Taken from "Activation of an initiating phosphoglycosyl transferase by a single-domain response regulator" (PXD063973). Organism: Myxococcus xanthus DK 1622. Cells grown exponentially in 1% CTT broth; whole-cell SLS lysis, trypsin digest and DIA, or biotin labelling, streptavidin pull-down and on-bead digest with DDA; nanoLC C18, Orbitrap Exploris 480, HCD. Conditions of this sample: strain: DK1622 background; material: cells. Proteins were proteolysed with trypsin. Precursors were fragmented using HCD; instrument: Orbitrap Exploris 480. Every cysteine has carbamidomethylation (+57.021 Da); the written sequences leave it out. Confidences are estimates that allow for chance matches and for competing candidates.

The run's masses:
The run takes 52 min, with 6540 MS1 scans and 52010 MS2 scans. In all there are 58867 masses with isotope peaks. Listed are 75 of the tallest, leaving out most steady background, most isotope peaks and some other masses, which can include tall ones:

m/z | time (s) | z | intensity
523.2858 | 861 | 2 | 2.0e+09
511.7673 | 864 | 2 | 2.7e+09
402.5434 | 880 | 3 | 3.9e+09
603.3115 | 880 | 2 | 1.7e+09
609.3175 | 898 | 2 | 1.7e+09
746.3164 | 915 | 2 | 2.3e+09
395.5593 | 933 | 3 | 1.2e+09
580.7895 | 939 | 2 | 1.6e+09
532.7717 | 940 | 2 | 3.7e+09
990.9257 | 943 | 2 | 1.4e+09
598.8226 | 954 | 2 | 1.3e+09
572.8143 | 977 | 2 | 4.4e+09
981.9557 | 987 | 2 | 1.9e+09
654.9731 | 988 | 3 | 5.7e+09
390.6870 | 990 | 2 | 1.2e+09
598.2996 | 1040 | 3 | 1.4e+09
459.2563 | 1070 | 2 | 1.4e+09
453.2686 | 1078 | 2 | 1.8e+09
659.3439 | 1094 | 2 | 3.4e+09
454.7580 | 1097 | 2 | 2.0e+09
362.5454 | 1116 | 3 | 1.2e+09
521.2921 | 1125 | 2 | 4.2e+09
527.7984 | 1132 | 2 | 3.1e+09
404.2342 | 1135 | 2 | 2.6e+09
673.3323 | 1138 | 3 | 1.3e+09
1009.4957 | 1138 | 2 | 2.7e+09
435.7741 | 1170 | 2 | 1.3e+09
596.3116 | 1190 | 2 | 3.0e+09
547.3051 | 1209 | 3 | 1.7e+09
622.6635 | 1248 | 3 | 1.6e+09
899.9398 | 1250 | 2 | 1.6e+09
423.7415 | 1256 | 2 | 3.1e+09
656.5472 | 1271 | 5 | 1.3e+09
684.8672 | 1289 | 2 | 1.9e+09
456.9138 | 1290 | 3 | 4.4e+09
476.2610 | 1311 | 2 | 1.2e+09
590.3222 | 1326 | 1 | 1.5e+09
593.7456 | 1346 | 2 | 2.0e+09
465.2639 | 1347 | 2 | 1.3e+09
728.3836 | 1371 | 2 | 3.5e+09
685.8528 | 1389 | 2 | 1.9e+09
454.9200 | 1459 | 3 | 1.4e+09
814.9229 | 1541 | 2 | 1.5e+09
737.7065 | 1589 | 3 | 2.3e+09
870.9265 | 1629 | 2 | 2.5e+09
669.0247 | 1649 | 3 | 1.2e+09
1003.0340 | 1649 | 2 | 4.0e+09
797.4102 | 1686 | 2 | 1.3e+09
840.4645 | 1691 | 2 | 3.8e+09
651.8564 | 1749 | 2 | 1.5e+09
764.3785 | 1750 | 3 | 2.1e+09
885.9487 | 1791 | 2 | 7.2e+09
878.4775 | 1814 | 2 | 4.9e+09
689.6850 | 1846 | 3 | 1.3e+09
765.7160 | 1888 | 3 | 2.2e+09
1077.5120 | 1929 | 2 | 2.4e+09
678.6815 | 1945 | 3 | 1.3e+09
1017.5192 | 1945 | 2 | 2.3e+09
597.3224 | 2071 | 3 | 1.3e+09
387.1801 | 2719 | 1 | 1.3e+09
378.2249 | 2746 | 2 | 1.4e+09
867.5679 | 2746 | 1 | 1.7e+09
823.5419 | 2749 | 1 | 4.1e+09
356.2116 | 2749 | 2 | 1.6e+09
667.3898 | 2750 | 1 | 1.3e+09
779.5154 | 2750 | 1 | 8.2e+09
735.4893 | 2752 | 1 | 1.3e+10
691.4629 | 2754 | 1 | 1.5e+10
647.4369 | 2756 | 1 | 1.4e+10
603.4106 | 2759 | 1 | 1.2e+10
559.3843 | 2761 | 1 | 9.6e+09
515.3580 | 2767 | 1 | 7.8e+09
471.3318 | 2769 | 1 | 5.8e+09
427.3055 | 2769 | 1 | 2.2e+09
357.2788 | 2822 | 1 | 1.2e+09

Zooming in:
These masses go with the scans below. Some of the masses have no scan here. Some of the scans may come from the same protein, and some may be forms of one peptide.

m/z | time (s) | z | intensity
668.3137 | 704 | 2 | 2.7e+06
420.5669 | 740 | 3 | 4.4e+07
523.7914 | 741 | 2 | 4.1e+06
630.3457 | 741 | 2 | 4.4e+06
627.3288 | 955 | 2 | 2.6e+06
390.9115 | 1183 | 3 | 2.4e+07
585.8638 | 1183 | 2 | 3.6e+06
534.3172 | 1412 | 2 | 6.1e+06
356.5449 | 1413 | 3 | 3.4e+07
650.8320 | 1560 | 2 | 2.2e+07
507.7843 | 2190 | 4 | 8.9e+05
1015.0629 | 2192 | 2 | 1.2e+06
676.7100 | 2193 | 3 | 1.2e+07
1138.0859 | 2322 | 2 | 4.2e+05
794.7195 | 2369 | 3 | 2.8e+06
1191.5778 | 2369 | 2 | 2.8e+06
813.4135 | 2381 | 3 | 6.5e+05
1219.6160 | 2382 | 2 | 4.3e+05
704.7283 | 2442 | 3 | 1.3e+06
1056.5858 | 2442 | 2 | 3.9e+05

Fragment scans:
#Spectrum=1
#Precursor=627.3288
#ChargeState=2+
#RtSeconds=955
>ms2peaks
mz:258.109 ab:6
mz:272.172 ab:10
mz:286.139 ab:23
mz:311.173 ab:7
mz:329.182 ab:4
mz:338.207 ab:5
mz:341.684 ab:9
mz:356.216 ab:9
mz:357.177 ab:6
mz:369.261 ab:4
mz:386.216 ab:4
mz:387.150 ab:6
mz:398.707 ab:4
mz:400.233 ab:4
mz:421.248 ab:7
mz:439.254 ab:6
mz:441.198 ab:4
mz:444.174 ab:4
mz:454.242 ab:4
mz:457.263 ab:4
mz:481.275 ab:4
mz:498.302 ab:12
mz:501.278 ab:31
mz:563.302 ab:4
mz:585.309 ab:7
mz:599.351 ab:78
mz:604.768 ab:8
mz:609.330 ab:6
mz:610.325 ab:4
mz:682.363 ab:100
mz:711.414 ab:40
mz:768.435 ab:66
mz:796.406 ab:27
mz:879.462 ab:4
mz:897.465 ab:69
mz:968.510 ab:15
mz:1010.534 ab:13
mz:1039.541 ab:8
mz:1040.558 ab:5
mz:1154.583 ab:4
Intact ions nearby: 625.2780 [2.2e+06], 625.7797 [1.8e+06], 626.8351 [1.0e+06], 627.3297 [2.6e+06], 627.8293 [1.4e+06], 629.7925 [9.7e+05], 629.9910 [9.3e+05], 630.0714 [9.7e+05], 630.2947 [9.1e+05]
Identified fragments: 501.278 [y4]; 711.414 [y6 +PL]; 356.216 [y6(2+)]; 768.435 [y7 +G]; 897.465 [y8 +E]; 968.510 [y9 +A]; 1039.541 [y10 +A]; 1154.583 [y11 +D]; 286.139 [b3 +VDA]; 357.177 [b4 +A]; 386.216 [y3-H2O]; 879.462 [y8-H2O]; 329.182 [a4]; 258.109 [internal DAA]; 387.150 [internal DAAE]
First choice: VDAAEGPLPQTR (secure, 99%)
Protein: Large ribosomal subunit assembly factor BipA (typA, Q1D6Z7)

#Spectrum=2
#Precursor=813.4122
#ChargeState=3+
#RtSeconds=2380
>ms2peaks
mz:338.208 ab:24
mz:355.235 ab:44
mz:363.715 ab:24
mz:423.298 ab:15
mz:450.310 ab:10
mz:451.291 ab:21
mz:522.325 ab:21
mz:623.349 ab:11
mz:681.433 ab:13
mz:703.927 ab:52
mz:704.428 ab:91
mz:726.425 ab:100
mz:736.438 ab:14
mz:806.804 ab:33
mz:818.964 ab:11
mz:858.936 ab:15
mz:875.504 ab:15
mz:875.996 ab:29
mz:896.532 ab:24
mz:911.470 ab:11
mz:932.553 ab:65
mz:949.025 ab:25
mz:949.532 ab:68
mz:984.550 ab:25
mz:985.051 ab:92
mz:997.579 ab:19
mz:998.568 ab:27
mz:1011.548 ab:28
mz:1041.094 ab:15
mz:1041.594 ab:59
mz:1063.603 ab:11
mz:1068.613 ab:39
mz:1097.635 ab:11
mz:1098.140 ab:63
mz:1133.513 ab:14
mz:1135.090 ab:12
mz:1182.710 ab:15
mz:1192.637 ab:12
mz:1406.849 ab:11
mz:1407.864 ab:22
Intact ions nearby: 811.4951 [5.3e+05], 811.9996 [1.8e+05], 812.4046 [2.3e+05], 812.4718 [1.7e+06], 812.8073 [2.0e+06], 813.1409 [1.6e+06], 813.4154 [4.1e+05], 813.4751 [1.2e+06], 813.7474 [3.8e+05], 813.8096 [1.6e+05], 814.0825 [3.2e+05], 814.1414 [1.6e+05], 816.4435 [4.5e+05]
Identified fragments: 623.349 [y5]; 736.438 [y6 +L]; 932.553 [y8 +PV]; 1063.603 [y9 +M]; 1192.637 [y10 +E]; 1133.513 [b10]
First choice: YIDLGADEQQLEMPVLYTIAR (probable, 90%)
Protein: Large ribosomal subunit assembly factor BipA (typA, Q1D6Z7)

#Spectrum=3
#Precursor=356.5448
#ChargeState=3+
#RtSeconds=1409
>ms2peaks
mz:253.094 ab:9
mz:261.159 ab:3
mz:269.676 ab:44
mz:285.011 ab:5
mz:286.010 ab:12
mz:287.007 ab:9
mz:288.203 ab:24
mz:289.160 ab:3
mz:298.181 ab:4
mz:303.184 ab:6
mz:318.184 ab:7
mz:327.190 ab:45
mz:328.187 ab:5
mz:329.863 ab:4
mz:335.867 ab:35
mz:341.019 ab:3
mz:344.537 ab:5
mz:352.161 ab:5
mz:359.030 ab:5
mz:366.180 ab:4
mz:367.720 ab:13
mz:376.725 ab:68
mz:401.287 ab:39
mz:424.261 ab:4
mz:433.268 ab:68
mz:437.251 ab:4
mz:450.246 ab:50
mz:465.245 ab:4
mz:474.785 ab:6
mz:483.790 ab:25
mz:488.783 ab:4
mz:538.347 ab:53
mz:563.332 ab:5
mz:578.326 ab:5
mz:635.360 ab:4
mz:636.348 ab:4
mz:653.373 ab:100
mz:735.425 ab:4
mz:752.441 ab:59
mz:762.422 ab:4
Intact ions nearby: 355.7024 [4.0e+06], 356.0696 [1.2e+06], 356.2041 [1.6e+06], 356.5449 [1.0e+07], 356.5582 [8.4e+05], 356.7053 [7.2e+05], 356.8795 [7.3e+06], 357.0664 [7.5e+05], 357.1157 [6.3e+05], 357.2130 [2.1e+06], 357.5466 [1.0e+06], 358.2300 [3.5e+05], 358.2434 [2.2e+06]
Identified fragments: 288.203 [y2 +LR]; 401.287 [y3 +L]; 538.347 [y4 +H]; 269.676 [y4(2+)]; 653.373 [y5 +D]; 327.190 [y5(2+)]; 752.441 [y6 +V]; 376.725 [y6(2+)]; 433.268 [y7(2+) +L]; 483.790 [y8(2+) +T]; 635.360 [y5-H2O]; 636.348 [y5-NH3]; 318.184 [y5-H2O(2+)]; 367.720 [y6-H2O(2+)]; 424.261 [y7-H2O(2+)]; 474.785 [y8-H2O(2+)]; 762.422 [b7-H2O]; 253.094 [internal DH]; 328.187 [internal LVD]; 352.161 [internal VDH]; 366.180 [internal DHL]; 465.245 [internal LVDH]
First choice: TTLVDHLLR (secure, 99%)
Protein: Large ribosomal subunit assembly factor BipA (typA, Q1D6Z7)

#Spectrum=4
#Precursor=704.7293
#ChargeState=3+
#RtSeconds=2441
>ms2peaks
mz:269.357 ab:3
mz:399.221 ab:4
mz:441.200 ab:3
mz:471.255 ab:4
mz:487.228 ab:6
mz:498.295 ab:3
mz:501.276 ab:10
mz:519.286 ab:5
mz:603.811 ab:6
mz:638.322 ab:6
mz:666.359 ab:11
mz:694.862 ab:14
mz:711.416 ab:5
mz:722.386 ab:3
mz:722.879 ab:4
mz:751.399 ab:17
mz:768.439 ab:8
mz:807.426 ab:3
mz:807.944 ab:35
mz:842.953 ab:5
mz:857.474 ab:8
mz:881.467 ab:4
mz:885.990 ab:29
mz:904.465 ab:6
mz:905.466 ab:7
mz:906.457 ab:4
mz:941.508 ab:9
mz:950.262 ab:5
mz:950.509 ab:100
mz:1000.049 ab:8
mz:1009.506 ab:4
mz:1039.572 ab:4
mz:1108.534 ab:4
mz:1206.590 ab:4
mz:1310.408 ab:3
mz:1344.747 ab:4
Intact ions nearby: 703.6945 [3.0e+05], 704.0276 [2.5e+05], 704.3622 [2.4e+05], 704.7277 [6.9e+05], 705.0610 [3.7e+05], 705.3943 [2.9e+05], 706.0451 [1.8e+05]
Relative to scan 1, the neutral mass is about 858.52 Da heavier. The peaks in common include scan 1's y4, y6 and y7.
Identified fragments: 501.276 [y4]; 711.416 [y6 +PL]; 768.439 [y7 +G]; 1039.572 [y10 +AAE]; 638.322 [y12(2+) +VD[Cation:Na]]; 694.862 [y13(2+) +L]; 751.399 [y14(2+) +L]; 807.944 [y15(2+) +I]; 857.474 [y16(2+) +V]; 885.990 [y17(2+) +G]; 950.509 [y18(2+) +E]; 1000.049 [y19(2+) +V]; 399.221 [b4]; 498.295 [b5 +V]; 1344.747 [b13]; 941.508 [y18-H2O(2+)]
First choice: LVEGVILLVDAAEGPLPQTR with a sodium ion in place of a proton (+21.982 Da) (unlocalised) (probable, 90%)
Protein: Large ribosomal subunit assembly factor BipA (typA, Q1D6Z7)

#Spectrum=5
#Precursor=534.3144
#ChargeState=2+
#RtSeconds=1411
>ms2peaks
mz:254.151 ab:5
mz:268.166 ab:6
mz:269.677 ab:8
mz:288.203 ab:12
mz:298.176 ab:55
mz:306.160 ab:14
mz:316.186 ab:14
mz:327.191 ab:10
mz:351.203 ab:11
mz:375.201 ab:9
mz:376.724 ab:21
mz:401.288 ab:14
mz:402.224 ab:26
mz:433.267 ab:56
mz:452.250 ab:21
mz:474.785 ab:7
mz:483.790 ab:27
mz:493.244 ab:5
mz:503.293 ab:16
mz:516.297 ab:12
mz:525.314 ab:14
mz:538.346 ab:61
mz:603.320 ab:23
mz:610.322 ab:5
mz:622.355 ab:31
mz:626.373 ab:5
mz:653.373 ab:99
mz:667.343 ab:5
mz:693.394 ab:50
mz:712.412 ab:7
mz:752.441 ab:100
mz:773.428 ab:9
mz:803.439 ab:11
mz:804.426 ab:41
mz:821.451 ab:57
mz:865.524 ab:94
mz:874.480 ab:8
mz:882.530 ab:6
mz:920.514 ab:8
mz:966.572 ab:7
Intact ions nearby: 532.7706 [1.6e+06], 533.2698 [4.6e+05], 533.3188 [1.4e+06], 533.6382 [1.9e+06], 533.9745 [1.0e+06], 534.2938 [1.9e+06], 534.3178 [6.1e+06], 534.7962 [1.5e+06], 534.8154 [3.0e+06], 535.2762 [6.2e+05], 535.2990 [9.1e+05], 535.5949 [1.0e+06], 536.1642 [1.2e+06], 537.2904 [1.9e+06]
Same neutral mass as scan 3, in a different charge state and at about the same time. The peaks in common include that scan's y4, y4(2+), y5, y5(2+), y6, y6(2+), y7(2+) and y8(2+).
Identified fragments: 288.203 [y2 +LR]; 401.288 [y3 +L]; 538.346 [y4 +H]; 269.677 [y4(2+)]; 653.373 [y5 +D]; 327.191 [y5(2+)]; 752.441 [y6 +V]; 376.724 [y6(2+)]; 865.524 [y7 +L]; 433.267 [y7(2+)]; 966.572 [y8 +T]; 483.790 [y8(2+)]; 316.186 [b3 +TTL]; 667.343 [b6 +VDH]; 474.785 [y8-H2O(2+)]; 298.176 [b3-H2O]; 525.314 [precursor-H2O(2+)]
First choice: TTLVDHLLR (secure, 99%)
Protein: Large ribosomal subunit assembly factor BipA (typA, Q1D6Z7)

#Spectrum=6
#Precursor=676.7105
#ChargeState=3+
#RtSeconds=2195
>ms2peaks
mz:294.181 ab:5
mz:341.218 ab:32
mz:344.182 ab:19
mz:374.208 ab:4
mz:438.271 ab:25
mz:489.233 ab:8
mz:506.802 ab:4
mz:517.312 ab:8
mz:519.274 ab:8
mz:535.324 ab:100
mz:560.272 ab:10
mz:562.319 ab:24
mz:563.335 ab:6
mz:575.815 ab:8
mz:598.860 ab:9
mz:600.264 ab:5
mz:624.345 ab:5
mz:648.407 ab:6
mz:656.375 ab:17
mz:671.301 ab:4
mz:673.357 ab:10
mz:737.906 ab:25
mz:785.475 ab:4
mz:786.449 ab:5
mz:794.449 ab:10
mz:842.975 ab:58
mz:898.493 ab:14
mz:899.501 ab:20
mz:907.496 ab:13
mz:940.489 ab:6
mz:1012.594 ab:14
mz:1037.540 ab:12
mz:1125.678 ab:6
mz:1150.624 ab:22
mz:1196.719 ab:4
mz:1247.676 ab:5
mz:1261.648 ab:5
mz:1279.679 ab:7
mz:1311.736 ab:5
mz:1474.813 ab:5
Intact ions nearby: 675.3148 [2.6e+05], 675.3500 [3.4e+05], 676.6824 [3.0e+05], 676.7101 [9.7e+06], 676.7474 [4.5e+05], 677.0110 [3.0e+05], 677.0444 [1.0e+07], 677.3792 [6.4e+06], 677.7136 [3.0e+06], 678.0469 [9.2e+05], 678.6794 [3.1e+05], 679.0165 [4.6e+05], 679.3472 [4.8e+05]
Identified fragments: 341.218 [y3 +PPK]; 438.271 [y4 +P]; 535.324 [y5 +P]; 648.407 [y6 +I]; 1012.594 [y9 +INH]; 506.802 [y9(2+)]; 1125.678 [y10 +I]; 1196.719 [y11 +A]; 598.860 [y11(2+)]; 1311.736 [y12 +D]; 656.375 [y12(2+)]; 1474.813 [y13 +Y]; 737.906 [y13(2+)]; 794.449 [y14(2+) +L]; 842.975 [y15(2+) +P]; 562.319 [y15(3+)]; 907.496 [y16(2+) +E]; 344.182 [b3 +TLE]; 898.493 [y16-H2O(2+)]; 374.208 [internal PLY]; 489.233 [internal PLYD]; 560.272 [internal PLYDA]; 673.357 [internal PLYDAI]
First choice: TLEPLYDAIINHIPPPPK (secure, 99%)
Protein: Large ribosomal subunit assembly factor BipA (typA, Q1D6Z7)

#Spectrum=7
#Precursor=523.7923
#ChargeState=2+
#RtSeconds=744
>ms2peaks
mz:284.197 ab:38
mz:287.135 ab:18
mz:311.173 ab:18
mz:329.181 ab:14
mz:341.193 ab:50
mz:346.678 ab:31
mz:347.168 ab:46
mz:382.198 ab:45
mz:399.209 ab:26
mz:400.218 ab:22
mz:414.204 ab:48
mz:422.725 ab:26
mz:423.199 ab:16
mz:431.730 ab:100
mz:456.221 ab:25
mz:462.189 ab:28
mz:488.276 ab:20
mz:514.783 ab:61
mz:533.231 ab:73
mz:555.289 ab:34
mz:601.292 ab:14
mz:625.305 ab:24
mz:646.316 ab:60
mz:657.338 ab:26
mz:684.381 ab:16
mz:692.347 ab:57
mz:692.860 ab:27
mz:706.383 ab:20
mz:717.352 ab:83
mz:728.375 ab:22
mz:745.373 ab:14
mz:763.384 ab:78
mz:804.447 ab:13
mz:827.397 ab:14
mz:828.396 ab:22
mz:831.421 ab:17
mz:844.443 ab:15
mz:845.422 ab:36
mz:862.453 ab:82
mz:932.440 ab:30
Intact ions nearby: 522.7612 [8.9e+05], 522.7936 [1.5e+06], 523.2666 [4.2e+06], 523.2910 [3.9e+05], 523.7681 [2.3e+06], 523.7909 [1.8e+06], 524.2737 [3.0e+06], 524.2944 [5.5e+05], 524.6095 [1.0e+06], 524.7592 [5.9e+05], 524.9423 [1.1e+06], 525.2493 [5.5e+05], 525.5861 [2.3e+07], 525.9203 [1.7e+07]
Identified fragments: 341.193 [y3 +HGK]; 456.221 [y4 +D]; 555.289 [y5 +V]; 692.347 [y6 +H]; 346.678 [y6(2+)]; 763.384 [y7 +A]; 382.198 [y7(2+)]; 862.453 [y8 +V]; 431.730 [y8(2+)]; 488.276 [y9(2+) +I]; 284.197 [b3 +AIV]; 706.383 [b7]; 745.373 [y7-H2O]; 844.443 [y8-H2O]; 845.422 [y8-NH3]; 422.725 [y8-H2O(2+)]; 514.783 [precursor-H2O(2+)]; 423.199 [internal AHVD]
First choice: AIVAHVDHGK (secure, 99%)
Protein: Large ribosomal subunit assembly factor BipA (typA, Q1D6Z7)

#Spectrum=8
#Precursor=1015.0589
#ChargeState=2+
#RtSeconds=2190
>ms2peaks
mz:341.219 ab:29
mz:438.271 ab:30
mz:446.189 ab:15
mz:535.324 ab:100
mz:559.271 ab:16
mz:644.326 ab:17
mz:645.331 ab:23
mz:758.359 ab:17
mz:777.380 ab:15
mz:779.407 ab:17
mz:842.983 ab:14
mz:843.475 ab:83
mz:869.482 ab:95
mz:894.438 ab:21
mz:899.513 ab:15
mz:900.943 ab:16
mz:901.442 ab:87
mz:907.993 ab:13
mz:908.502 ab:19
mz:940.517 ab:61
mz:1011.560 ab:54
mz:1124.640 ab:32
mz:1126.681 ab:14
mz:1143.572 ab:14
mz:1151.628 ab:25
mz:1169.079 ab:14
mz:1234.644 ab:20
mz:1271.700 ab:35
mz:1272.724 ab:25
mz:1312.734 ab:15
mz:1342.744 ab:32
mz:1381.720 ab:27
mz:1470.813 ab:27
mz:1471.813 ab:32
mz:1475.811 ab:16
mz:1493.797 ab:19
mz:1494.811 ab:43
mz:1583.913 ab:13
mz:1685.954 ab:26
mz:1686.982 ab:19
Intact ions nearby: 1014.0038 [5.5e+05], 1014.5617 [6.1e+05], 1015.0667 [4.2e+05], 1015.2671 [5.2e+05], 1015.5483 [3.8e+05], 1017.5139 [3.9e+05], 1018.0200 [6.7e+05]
Identified fragments: 341.219 [y3 +PPK]; 438.271 [y4 +P]; 535.324 [y5 +P]; 1126.681 [y10]; 1312.734 [y12 +DA]; 1475.811 [y13 +Y]; 1685.954 [y15 +PL]; 843.475 [y15(2+)]; 907.993 [y16(2+) +E]; 1381.720 [b12]; 1494.811 [b13 +I]; 908.502 [y16(2+)+i]
First choice: TLEPLYDAIIN[Deamidated]HIPPPPK (uncertain, 45%)
Protein: Large ribosomal subunit assembly factor BipA (typA, Q1D6Z7), if the peptide is right

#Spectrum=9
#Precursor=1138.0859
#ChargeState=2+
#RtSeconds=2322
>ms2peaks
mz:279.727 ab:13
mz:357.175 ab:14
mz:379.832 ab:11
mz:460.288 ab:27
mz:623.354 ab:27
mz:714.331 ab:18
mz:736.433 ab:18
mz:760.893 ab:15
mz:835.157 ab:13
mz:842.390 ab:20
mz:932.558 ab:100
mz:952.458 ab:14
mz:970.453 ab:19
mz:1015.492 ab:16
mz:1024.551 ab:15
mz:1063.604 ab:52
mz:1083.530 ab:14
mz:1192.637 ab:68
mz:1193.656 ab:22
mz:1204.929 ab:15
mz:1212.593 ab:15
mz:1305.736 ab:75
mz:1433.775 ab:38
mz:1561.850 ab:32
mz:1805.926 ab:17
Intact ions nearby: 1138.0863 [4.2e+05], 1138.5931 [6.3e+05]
Against scan 2, the neutral mass is about 163.06 Da lighter. Recurring here: scan 2's y5, y6, y8, y9 and y10. Moved by the same mass: that scan's b10 to 970.453 (b9 here).
Identified fragments: 460.288 [y4]; 623.354 [y5 +Y]; 736.433 [y6 +L]; 932.558 [y8 +PV]; 1063.604 [y9 +M]; 1192.637 [y10 +E]; 1305.736 [y11 +L]; 1433.775 [y12 +Q]; 1561.850 [y13 +Q]; 1805.926 [y15 +DE]; 714.331 [b7]; 842.390 [b8 +Q]; 970.453 [b9 +Q]; 1083.530 [b10 +L]; 1212.593 [b11 +E]; 357.175 [internal DLGA]
First choice: IDLGADEQQLEMPVLYTIAR (secure, 99%)
Protein: Large ribosomal subunit assembly factor BipA (typA, Q1D6Z7)

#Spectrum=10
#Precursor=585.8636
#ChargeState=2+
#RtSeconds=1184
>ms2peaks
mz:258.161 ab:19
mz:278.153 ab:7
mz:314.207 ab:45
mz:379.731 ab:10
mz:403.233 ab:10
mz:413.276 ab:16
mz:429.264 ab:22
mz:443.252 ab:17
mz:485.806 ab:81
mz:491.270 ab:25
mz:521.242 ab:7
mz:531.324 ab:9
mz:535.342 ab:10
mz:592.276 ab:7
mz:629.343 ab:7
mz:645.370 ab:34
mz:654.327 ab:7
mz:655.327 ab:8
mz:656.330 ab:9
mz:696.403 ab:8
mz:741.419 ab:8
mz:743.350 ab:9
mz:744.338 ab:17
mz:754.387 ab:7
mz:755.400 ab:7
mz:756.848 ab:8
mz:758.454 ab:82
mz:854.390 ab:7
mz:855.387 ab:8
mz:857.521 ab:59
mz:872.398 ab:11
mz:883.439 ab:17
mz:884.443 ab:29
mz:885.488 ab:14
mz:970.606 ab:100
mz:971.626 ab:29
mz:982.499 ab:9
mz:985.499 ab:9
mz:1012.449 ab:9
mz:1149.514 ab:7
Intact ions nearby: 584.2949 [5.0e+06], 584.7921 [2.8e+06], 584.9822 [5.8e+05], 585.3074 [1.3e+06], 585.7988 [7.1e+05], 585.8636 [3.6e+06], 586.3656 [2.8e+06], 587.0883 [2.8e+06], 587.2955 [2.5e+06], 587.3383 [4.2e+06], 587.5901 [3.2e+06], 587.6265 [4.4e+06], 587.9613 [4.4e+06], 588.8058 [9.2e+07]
Identified fragments: 403.233 [y3 +IDR]; 531.324 [y4 +K]; 645.370 [y5 +N]; 758.454 [y6 +I]; 379.731 [y6(2+)]; 857.521 [y7 +V]; 429.264 [y7(2+)]; 970.606 [y8 +L]; 485.806 [y8(2+)]; 535.342 [y9(2+) +V]; 314.207 [b3 +TVL]; 413.276 [b4 +V]; 741.419 [y6-NH3]
First choice: TVLVINKIDR (secure, 99%)
Protein: Large ribosomal subunit assembly factor BipA (typA, Q1D6Z7)

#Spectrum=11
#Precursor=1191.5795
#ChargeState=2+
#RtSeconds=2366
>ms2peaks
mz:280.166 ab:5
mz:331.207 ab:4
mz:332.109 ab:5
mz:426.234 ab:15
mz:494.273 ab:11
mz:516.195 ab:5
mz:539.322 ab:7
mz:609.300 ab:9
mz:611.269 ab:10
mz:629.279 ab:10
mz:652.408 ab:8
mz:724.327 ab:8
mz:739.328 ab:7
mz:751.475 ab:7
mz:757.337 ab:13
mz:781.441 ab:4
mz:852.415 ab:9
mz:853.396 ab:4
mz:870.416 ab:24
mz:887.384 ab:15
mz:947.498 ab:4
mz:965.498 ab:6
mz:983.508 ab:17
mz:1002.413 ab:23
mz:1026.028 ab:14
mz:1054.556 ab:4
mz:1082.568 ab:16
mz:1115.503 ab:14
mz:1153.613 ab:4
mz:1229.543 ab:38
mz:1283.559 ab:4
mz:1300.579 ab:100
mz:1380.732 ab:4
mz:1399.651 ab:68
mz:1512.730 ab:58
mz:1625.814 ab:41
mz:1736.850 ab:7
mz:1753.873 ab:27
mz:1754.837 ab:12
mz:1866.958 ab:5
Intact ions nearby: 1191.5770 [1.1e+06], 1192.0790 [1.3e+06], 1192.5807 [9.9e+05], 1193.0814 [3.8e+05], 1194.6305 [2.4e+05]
Identified fragments: 331.207 [y3 +VGR]; 494.273 [y4 +Y]; 609.300 [y5 +D]; 724.327 [y6 +D]; 887.384 [y7 +Y]; 1002.413 [y8 +D]; 1115.503 [y9 +L]; 1229.543 [y10 +N]; 1300.579 [y11 +A]; 1399.651 [y12 +V]; 1512.730 [y13 +L]; 1625.814 [y14 +L]; 1753.873 [y15 +Q]; 1866.958 [y16 +L]; 1026.028 [y18(2+) +PS]; 332.109 [b3 +SDE]; 516.195 [b5 +PS]; 629.279 [b6 +L]; 757.337 [b7 +Q]; 870.416 [b8 +L]; 983.508 [b9 +L]; 1082.568 [b10 +V]; 1153.613 [b11 +A]; 1380.732 [b13 +NL]; 1283.559 [y11-NH3]; 1736.850 [y15-NH3]; 611.269 [b6-H2O]; 739.328 [b7-H2O]; 852.415 [b8-H2O]; 853.396 [b8-NH3]; 965.498 [b9-H2O]; 426.234 [internal PSLQ]; 539.322 [internal PSLQL]
First choice: SDEPSLQLLVANLDYDDYVGR (secure, 99%)
Protein: Large ribosomal subunit assembly factor BipA (typA, Q1D6Z7)

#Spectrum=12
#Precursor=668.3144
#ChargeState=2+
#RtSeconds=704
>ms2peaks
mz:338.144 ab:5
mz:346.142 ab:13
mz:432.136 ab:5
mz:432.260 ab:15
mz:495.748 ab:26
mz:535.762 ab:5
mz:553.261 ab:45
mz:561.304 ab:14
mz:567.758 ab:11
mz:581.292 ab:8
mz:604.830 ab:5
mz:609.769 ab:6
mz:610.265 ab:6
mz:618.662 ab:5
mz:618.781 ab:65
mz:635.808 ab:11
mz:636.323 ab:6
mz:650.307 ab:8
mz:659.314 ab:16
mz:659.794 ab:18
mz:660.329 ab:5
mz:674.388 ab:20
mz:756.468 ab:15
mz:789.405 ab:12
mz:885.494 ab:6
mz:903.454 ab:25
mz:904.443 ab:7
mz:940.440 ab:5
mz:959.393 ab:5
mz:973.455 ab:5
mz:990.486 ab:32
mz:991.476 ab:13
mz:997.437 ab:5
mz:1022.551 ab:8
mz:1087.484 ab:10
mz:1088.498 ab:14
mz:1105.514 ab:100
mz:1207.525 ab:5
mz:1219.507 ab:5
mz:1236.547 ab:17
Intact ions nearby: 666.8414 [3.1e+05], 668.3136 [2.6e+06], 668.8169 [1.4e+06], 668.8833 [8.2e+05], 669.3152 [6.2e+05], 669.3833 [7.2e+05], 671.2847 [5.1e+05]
Identified fragments: 432.260 [y3 +REK]; 561.304 [y4 +E]; 674.388 [y5 +L]; 789.405 [y6 +D]; 903.454 [y7 +N]; 990.486 [y8 +S]; 495.748 [y8(2+)]; 1105.514 [y9 +D]; 553.261 [y9(2+)]; 1236.547 [y10 +M]; 618.781 [y10(2+)]; 346.142 [b3 +VMD]; 973.455 [y8-NH3]; 1087.484 [y9-H2O]; 1088.498 [y9-NH3]; 1219.507 [y10-NH3]; 609.769 [y10-H2O(2+)]; 610.265 [y10-NH3(2+)]; 659.314 [precursor-H2O(2+)]; 659.794 [precursor-NH3(2+)]; 432.136 [internal DSND]
First choice: VMDSNDLEREK (favoured, 80%); VMDSNDLEKER (outside chance, 20%)
Protein: Large ribosomal subunit assembly factor BipA (typA, Q1D6Z7), if the peptide is right

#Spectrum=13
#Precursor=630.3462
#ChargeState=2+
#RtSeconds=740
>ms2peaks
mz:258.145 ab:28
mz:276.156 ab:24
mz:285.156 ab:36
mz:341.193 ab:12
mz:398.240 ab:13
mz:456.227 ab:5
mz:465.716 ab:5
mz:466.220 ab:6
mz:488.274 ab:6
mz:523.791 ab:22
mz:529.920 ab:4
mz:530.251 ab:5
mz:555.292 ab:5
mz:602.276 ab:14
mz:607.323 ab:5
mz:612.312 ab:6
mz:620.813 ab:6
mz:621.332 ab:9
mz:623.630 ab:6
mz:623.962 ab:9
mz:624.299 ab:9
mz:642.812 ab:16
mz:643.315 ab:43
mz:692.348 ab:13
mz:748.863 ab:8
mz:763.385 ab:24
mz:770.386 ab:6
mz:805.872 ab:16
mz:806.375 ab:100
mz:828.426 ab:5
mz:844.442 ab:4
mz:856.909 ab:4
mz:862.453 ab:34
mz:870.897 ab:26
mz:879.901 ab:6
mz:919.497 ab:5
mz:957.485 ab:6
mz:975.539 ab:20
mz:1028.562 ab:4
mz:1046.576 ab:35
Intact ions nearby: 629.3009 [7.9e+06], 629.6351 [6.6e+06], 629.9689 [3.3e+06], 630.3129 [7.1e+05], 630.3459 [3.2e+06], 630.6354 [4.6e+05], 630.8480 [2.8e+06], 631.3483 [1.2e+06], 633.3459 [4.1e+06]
Relative to scan 7, the neutral mass is about 213.11 Da heavier. The two peak together, so the shorter may have broken off the longer in the ion source. Shared peaks include that scan's y3, y5, y6, y7, y8 and y9(2+). Moved by the same mass: that scan's b7 to 919.497 (b9 here).
Identified fragments: 341.193 [y3 +HGK]; 555.292 [y5 +VD]; 692.348 [y6 +H]; 763.385 [y7 +A]; 862.453 [y8 +V]; 975.539 [y9 +I]; 488.274 [y9(2+)]; 1046.576 [y10 +A]; 523.791 [y10(2+)]; 285.156 [b3 +NVA]; 398.240 [b4 +I]; 919.497 [b9]; 844.442 [y8-H2O]; 1028.562 [y10-H2O]
First choice: NVAIVAHVDHGK (secure, 99%)
Protein: Large ribosomal subunit assembly factor BipA (typA, Q1D6Z7)

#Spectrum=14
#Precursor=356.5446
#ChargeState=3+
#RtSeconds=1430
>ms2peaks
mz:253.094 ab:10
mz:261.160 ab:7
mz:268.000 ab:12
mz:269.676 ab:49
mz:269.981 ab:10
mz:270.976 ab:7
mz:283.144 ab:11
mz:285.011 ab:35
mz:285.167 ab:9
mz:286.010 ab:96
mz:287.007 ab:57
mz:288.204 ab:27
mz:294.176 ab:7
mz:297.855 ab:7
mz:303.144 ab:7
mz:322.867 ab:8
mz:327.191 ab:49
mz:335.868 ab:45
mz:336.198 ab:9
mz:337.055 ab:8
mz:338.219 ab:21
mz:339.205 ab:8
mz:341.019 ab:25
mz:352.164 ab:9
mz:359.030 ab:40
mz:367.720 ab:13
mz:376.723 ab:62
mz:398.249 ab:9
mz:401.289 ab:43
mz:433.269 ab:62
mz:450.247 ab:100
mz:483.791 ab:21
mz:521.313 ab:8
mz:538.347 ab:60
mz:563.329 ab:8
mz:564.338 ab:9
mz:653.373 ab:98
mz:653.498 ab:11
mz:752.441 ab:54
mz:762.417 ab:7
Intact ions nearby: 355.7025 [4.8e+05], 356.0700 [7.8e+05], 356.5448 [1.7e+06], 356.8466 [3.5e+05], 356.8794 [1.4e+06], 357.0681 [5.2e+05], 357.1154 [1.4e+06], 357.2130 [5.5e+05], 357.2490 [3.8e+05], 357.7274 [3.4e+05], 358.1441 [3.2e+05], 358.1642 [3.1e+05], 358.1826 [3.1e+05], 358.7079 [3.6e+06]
The same precursor as scan 3 and at about the same time. The peaks in common include that scan's y4, y4(2+), y5, y5(2+), y6, y6(2+), y7(2+) and y8(2+).
Identified fragments: 288.204 [y2 +LR]; 401.289 [y3 +L]; 538.347 [y4 +H]; 269.676 [y4(2+)]; 653.373 [y5 +D]; 327.191 [y5(2+)]; 752.441 [y6 +V]; 376.723 [y6(2+)]; 433.269 [y7(2+) +L]; 483.791 [y8(2+) +T]; 521.313 [y4-NH3]; 261.160 [y4-NH3(2+)]; 367.720 [y6-H2O(2+)]; 762.417 [b7-H2O]; 253.094 [internal DH]; 352.164 [internal VDH]
First choice: TTLVDHLLR (secure, 99%)
Protein: Large ribosomal subunit assembly factor BipA (typA, Q1D6Z7)

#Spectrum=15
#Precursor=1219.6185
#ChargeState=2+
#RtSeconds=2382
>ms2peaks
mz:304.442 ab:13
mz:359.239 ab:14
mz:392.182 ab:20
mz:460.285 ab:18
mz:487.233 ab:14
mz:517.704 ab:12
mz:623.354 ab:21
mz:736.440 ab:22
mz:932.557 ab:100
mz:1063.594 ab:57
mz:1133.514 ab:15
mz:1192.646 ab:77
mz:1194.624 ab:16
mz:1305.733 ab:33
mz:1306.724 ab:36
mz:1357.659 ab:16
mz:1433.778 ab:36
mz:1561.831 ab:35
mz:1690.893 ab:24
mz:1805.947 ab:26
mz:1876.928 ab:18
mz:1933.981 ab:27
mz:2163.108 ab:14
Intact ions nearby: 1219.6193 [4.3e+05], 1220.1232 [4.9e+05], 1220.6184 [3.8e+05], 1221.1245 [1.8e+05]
The same neutral mass as scan 2, at another charge and at about the same time. The peaks in common include that scan's b10, y5, y6, y8, y9 and y10.
Identified fragments: 359.239 [y3 +IAR]; 460.285 [y4 +T]; 623.354 [y5 +Y]; 736.440 [y6 +L]; 932.557 [y8 +PV]; 1063.594 [y9 +M]; 1192.646 [y10 +E]; 1305.733 [y11 +L]; 1433.778 [y12 +Q]; 1561.831 [y13 +Q]; 1690.893 [y14 +E]; 1876.928 [y16 +AD]; 1933.981 [y17 +G]; 392.182 [b3 +YID]; 1133.514 [b10]
First choice: YIDLGADEQQLEMPVLYTIAR (secure, 99%)
Protein: Large ribosomal subunit assembly factor BipA (typA, Q1D6Z7)

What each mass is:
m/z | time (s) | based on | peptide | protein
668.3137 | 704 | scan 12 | VMDSNDLEREK (uncertain) | typA, if the peptide is right
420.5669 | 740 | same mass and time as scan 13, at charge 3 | NVAIVAHVDHGK | typA
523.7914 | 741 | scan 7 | AIVAHVDHGK | typA
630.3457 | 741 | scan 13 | NVAIVAHVDHGK | typA
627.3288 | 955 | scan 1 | VDAAEGPLPQTR | typA
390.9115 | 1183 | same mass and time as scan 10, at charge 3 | TVLVINKIDR | typA
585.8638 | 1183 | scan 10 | TVLVINKIDR | typA
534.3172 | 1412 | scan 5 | TTLVDHLLR | typA
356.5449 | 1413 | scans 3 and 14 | TTLVDHLLR | typA
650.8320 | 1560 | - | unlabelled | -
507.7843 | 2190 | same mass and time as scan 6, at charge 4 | TLEPLYDAIINHIPPPPK | typA
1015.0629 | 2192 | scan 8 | TLEPLYDAIIN[Deamidated]HIPPPPK (only a guess) | typA, if the peptide is right
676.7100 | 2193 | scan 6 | TLEPLYDAIINHIPPPPK | typA
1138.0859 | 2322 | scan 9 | IDLGADEQQLEMPVLYTIAR | typA
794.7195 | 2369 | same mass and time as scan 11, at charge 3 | SDEPSLQLLVANLDYDDYVGR | typA
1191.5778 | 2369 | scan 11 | SDEPSLQLLVANLDYDDYVGR | typA
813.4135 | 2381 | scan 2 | YIDLGADEQQLEMPVLYTIAR | typA
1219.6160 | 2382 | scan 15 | YIDLGADEQQLEMPVLYTIAR | typA
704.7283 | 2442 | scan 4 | LVEGVILLVDAAEGPLPQTR plus a sodium ion in place of a proton (+21.982 Da), site not determined | typA
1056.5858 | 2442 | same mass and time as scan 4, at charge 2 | LVEGVILLVDAAEGPLPQTR plus a sodium ion in place of a proton (+21.982 Da), site not determined | typA

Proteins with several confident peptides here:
- Scans 1, 2, 3, 4, 5, 6, 7, 9, 10, 11, 13, 14 and 15: 10 peptides of Large ribosomal subunit assembly factor BipA (typA, Q1D6Z7). These scans cover residues 9-29, 93-112, 125-134, 150-170 and 184-222 of its 615 residues. Scans 8 and 12 may belong here too.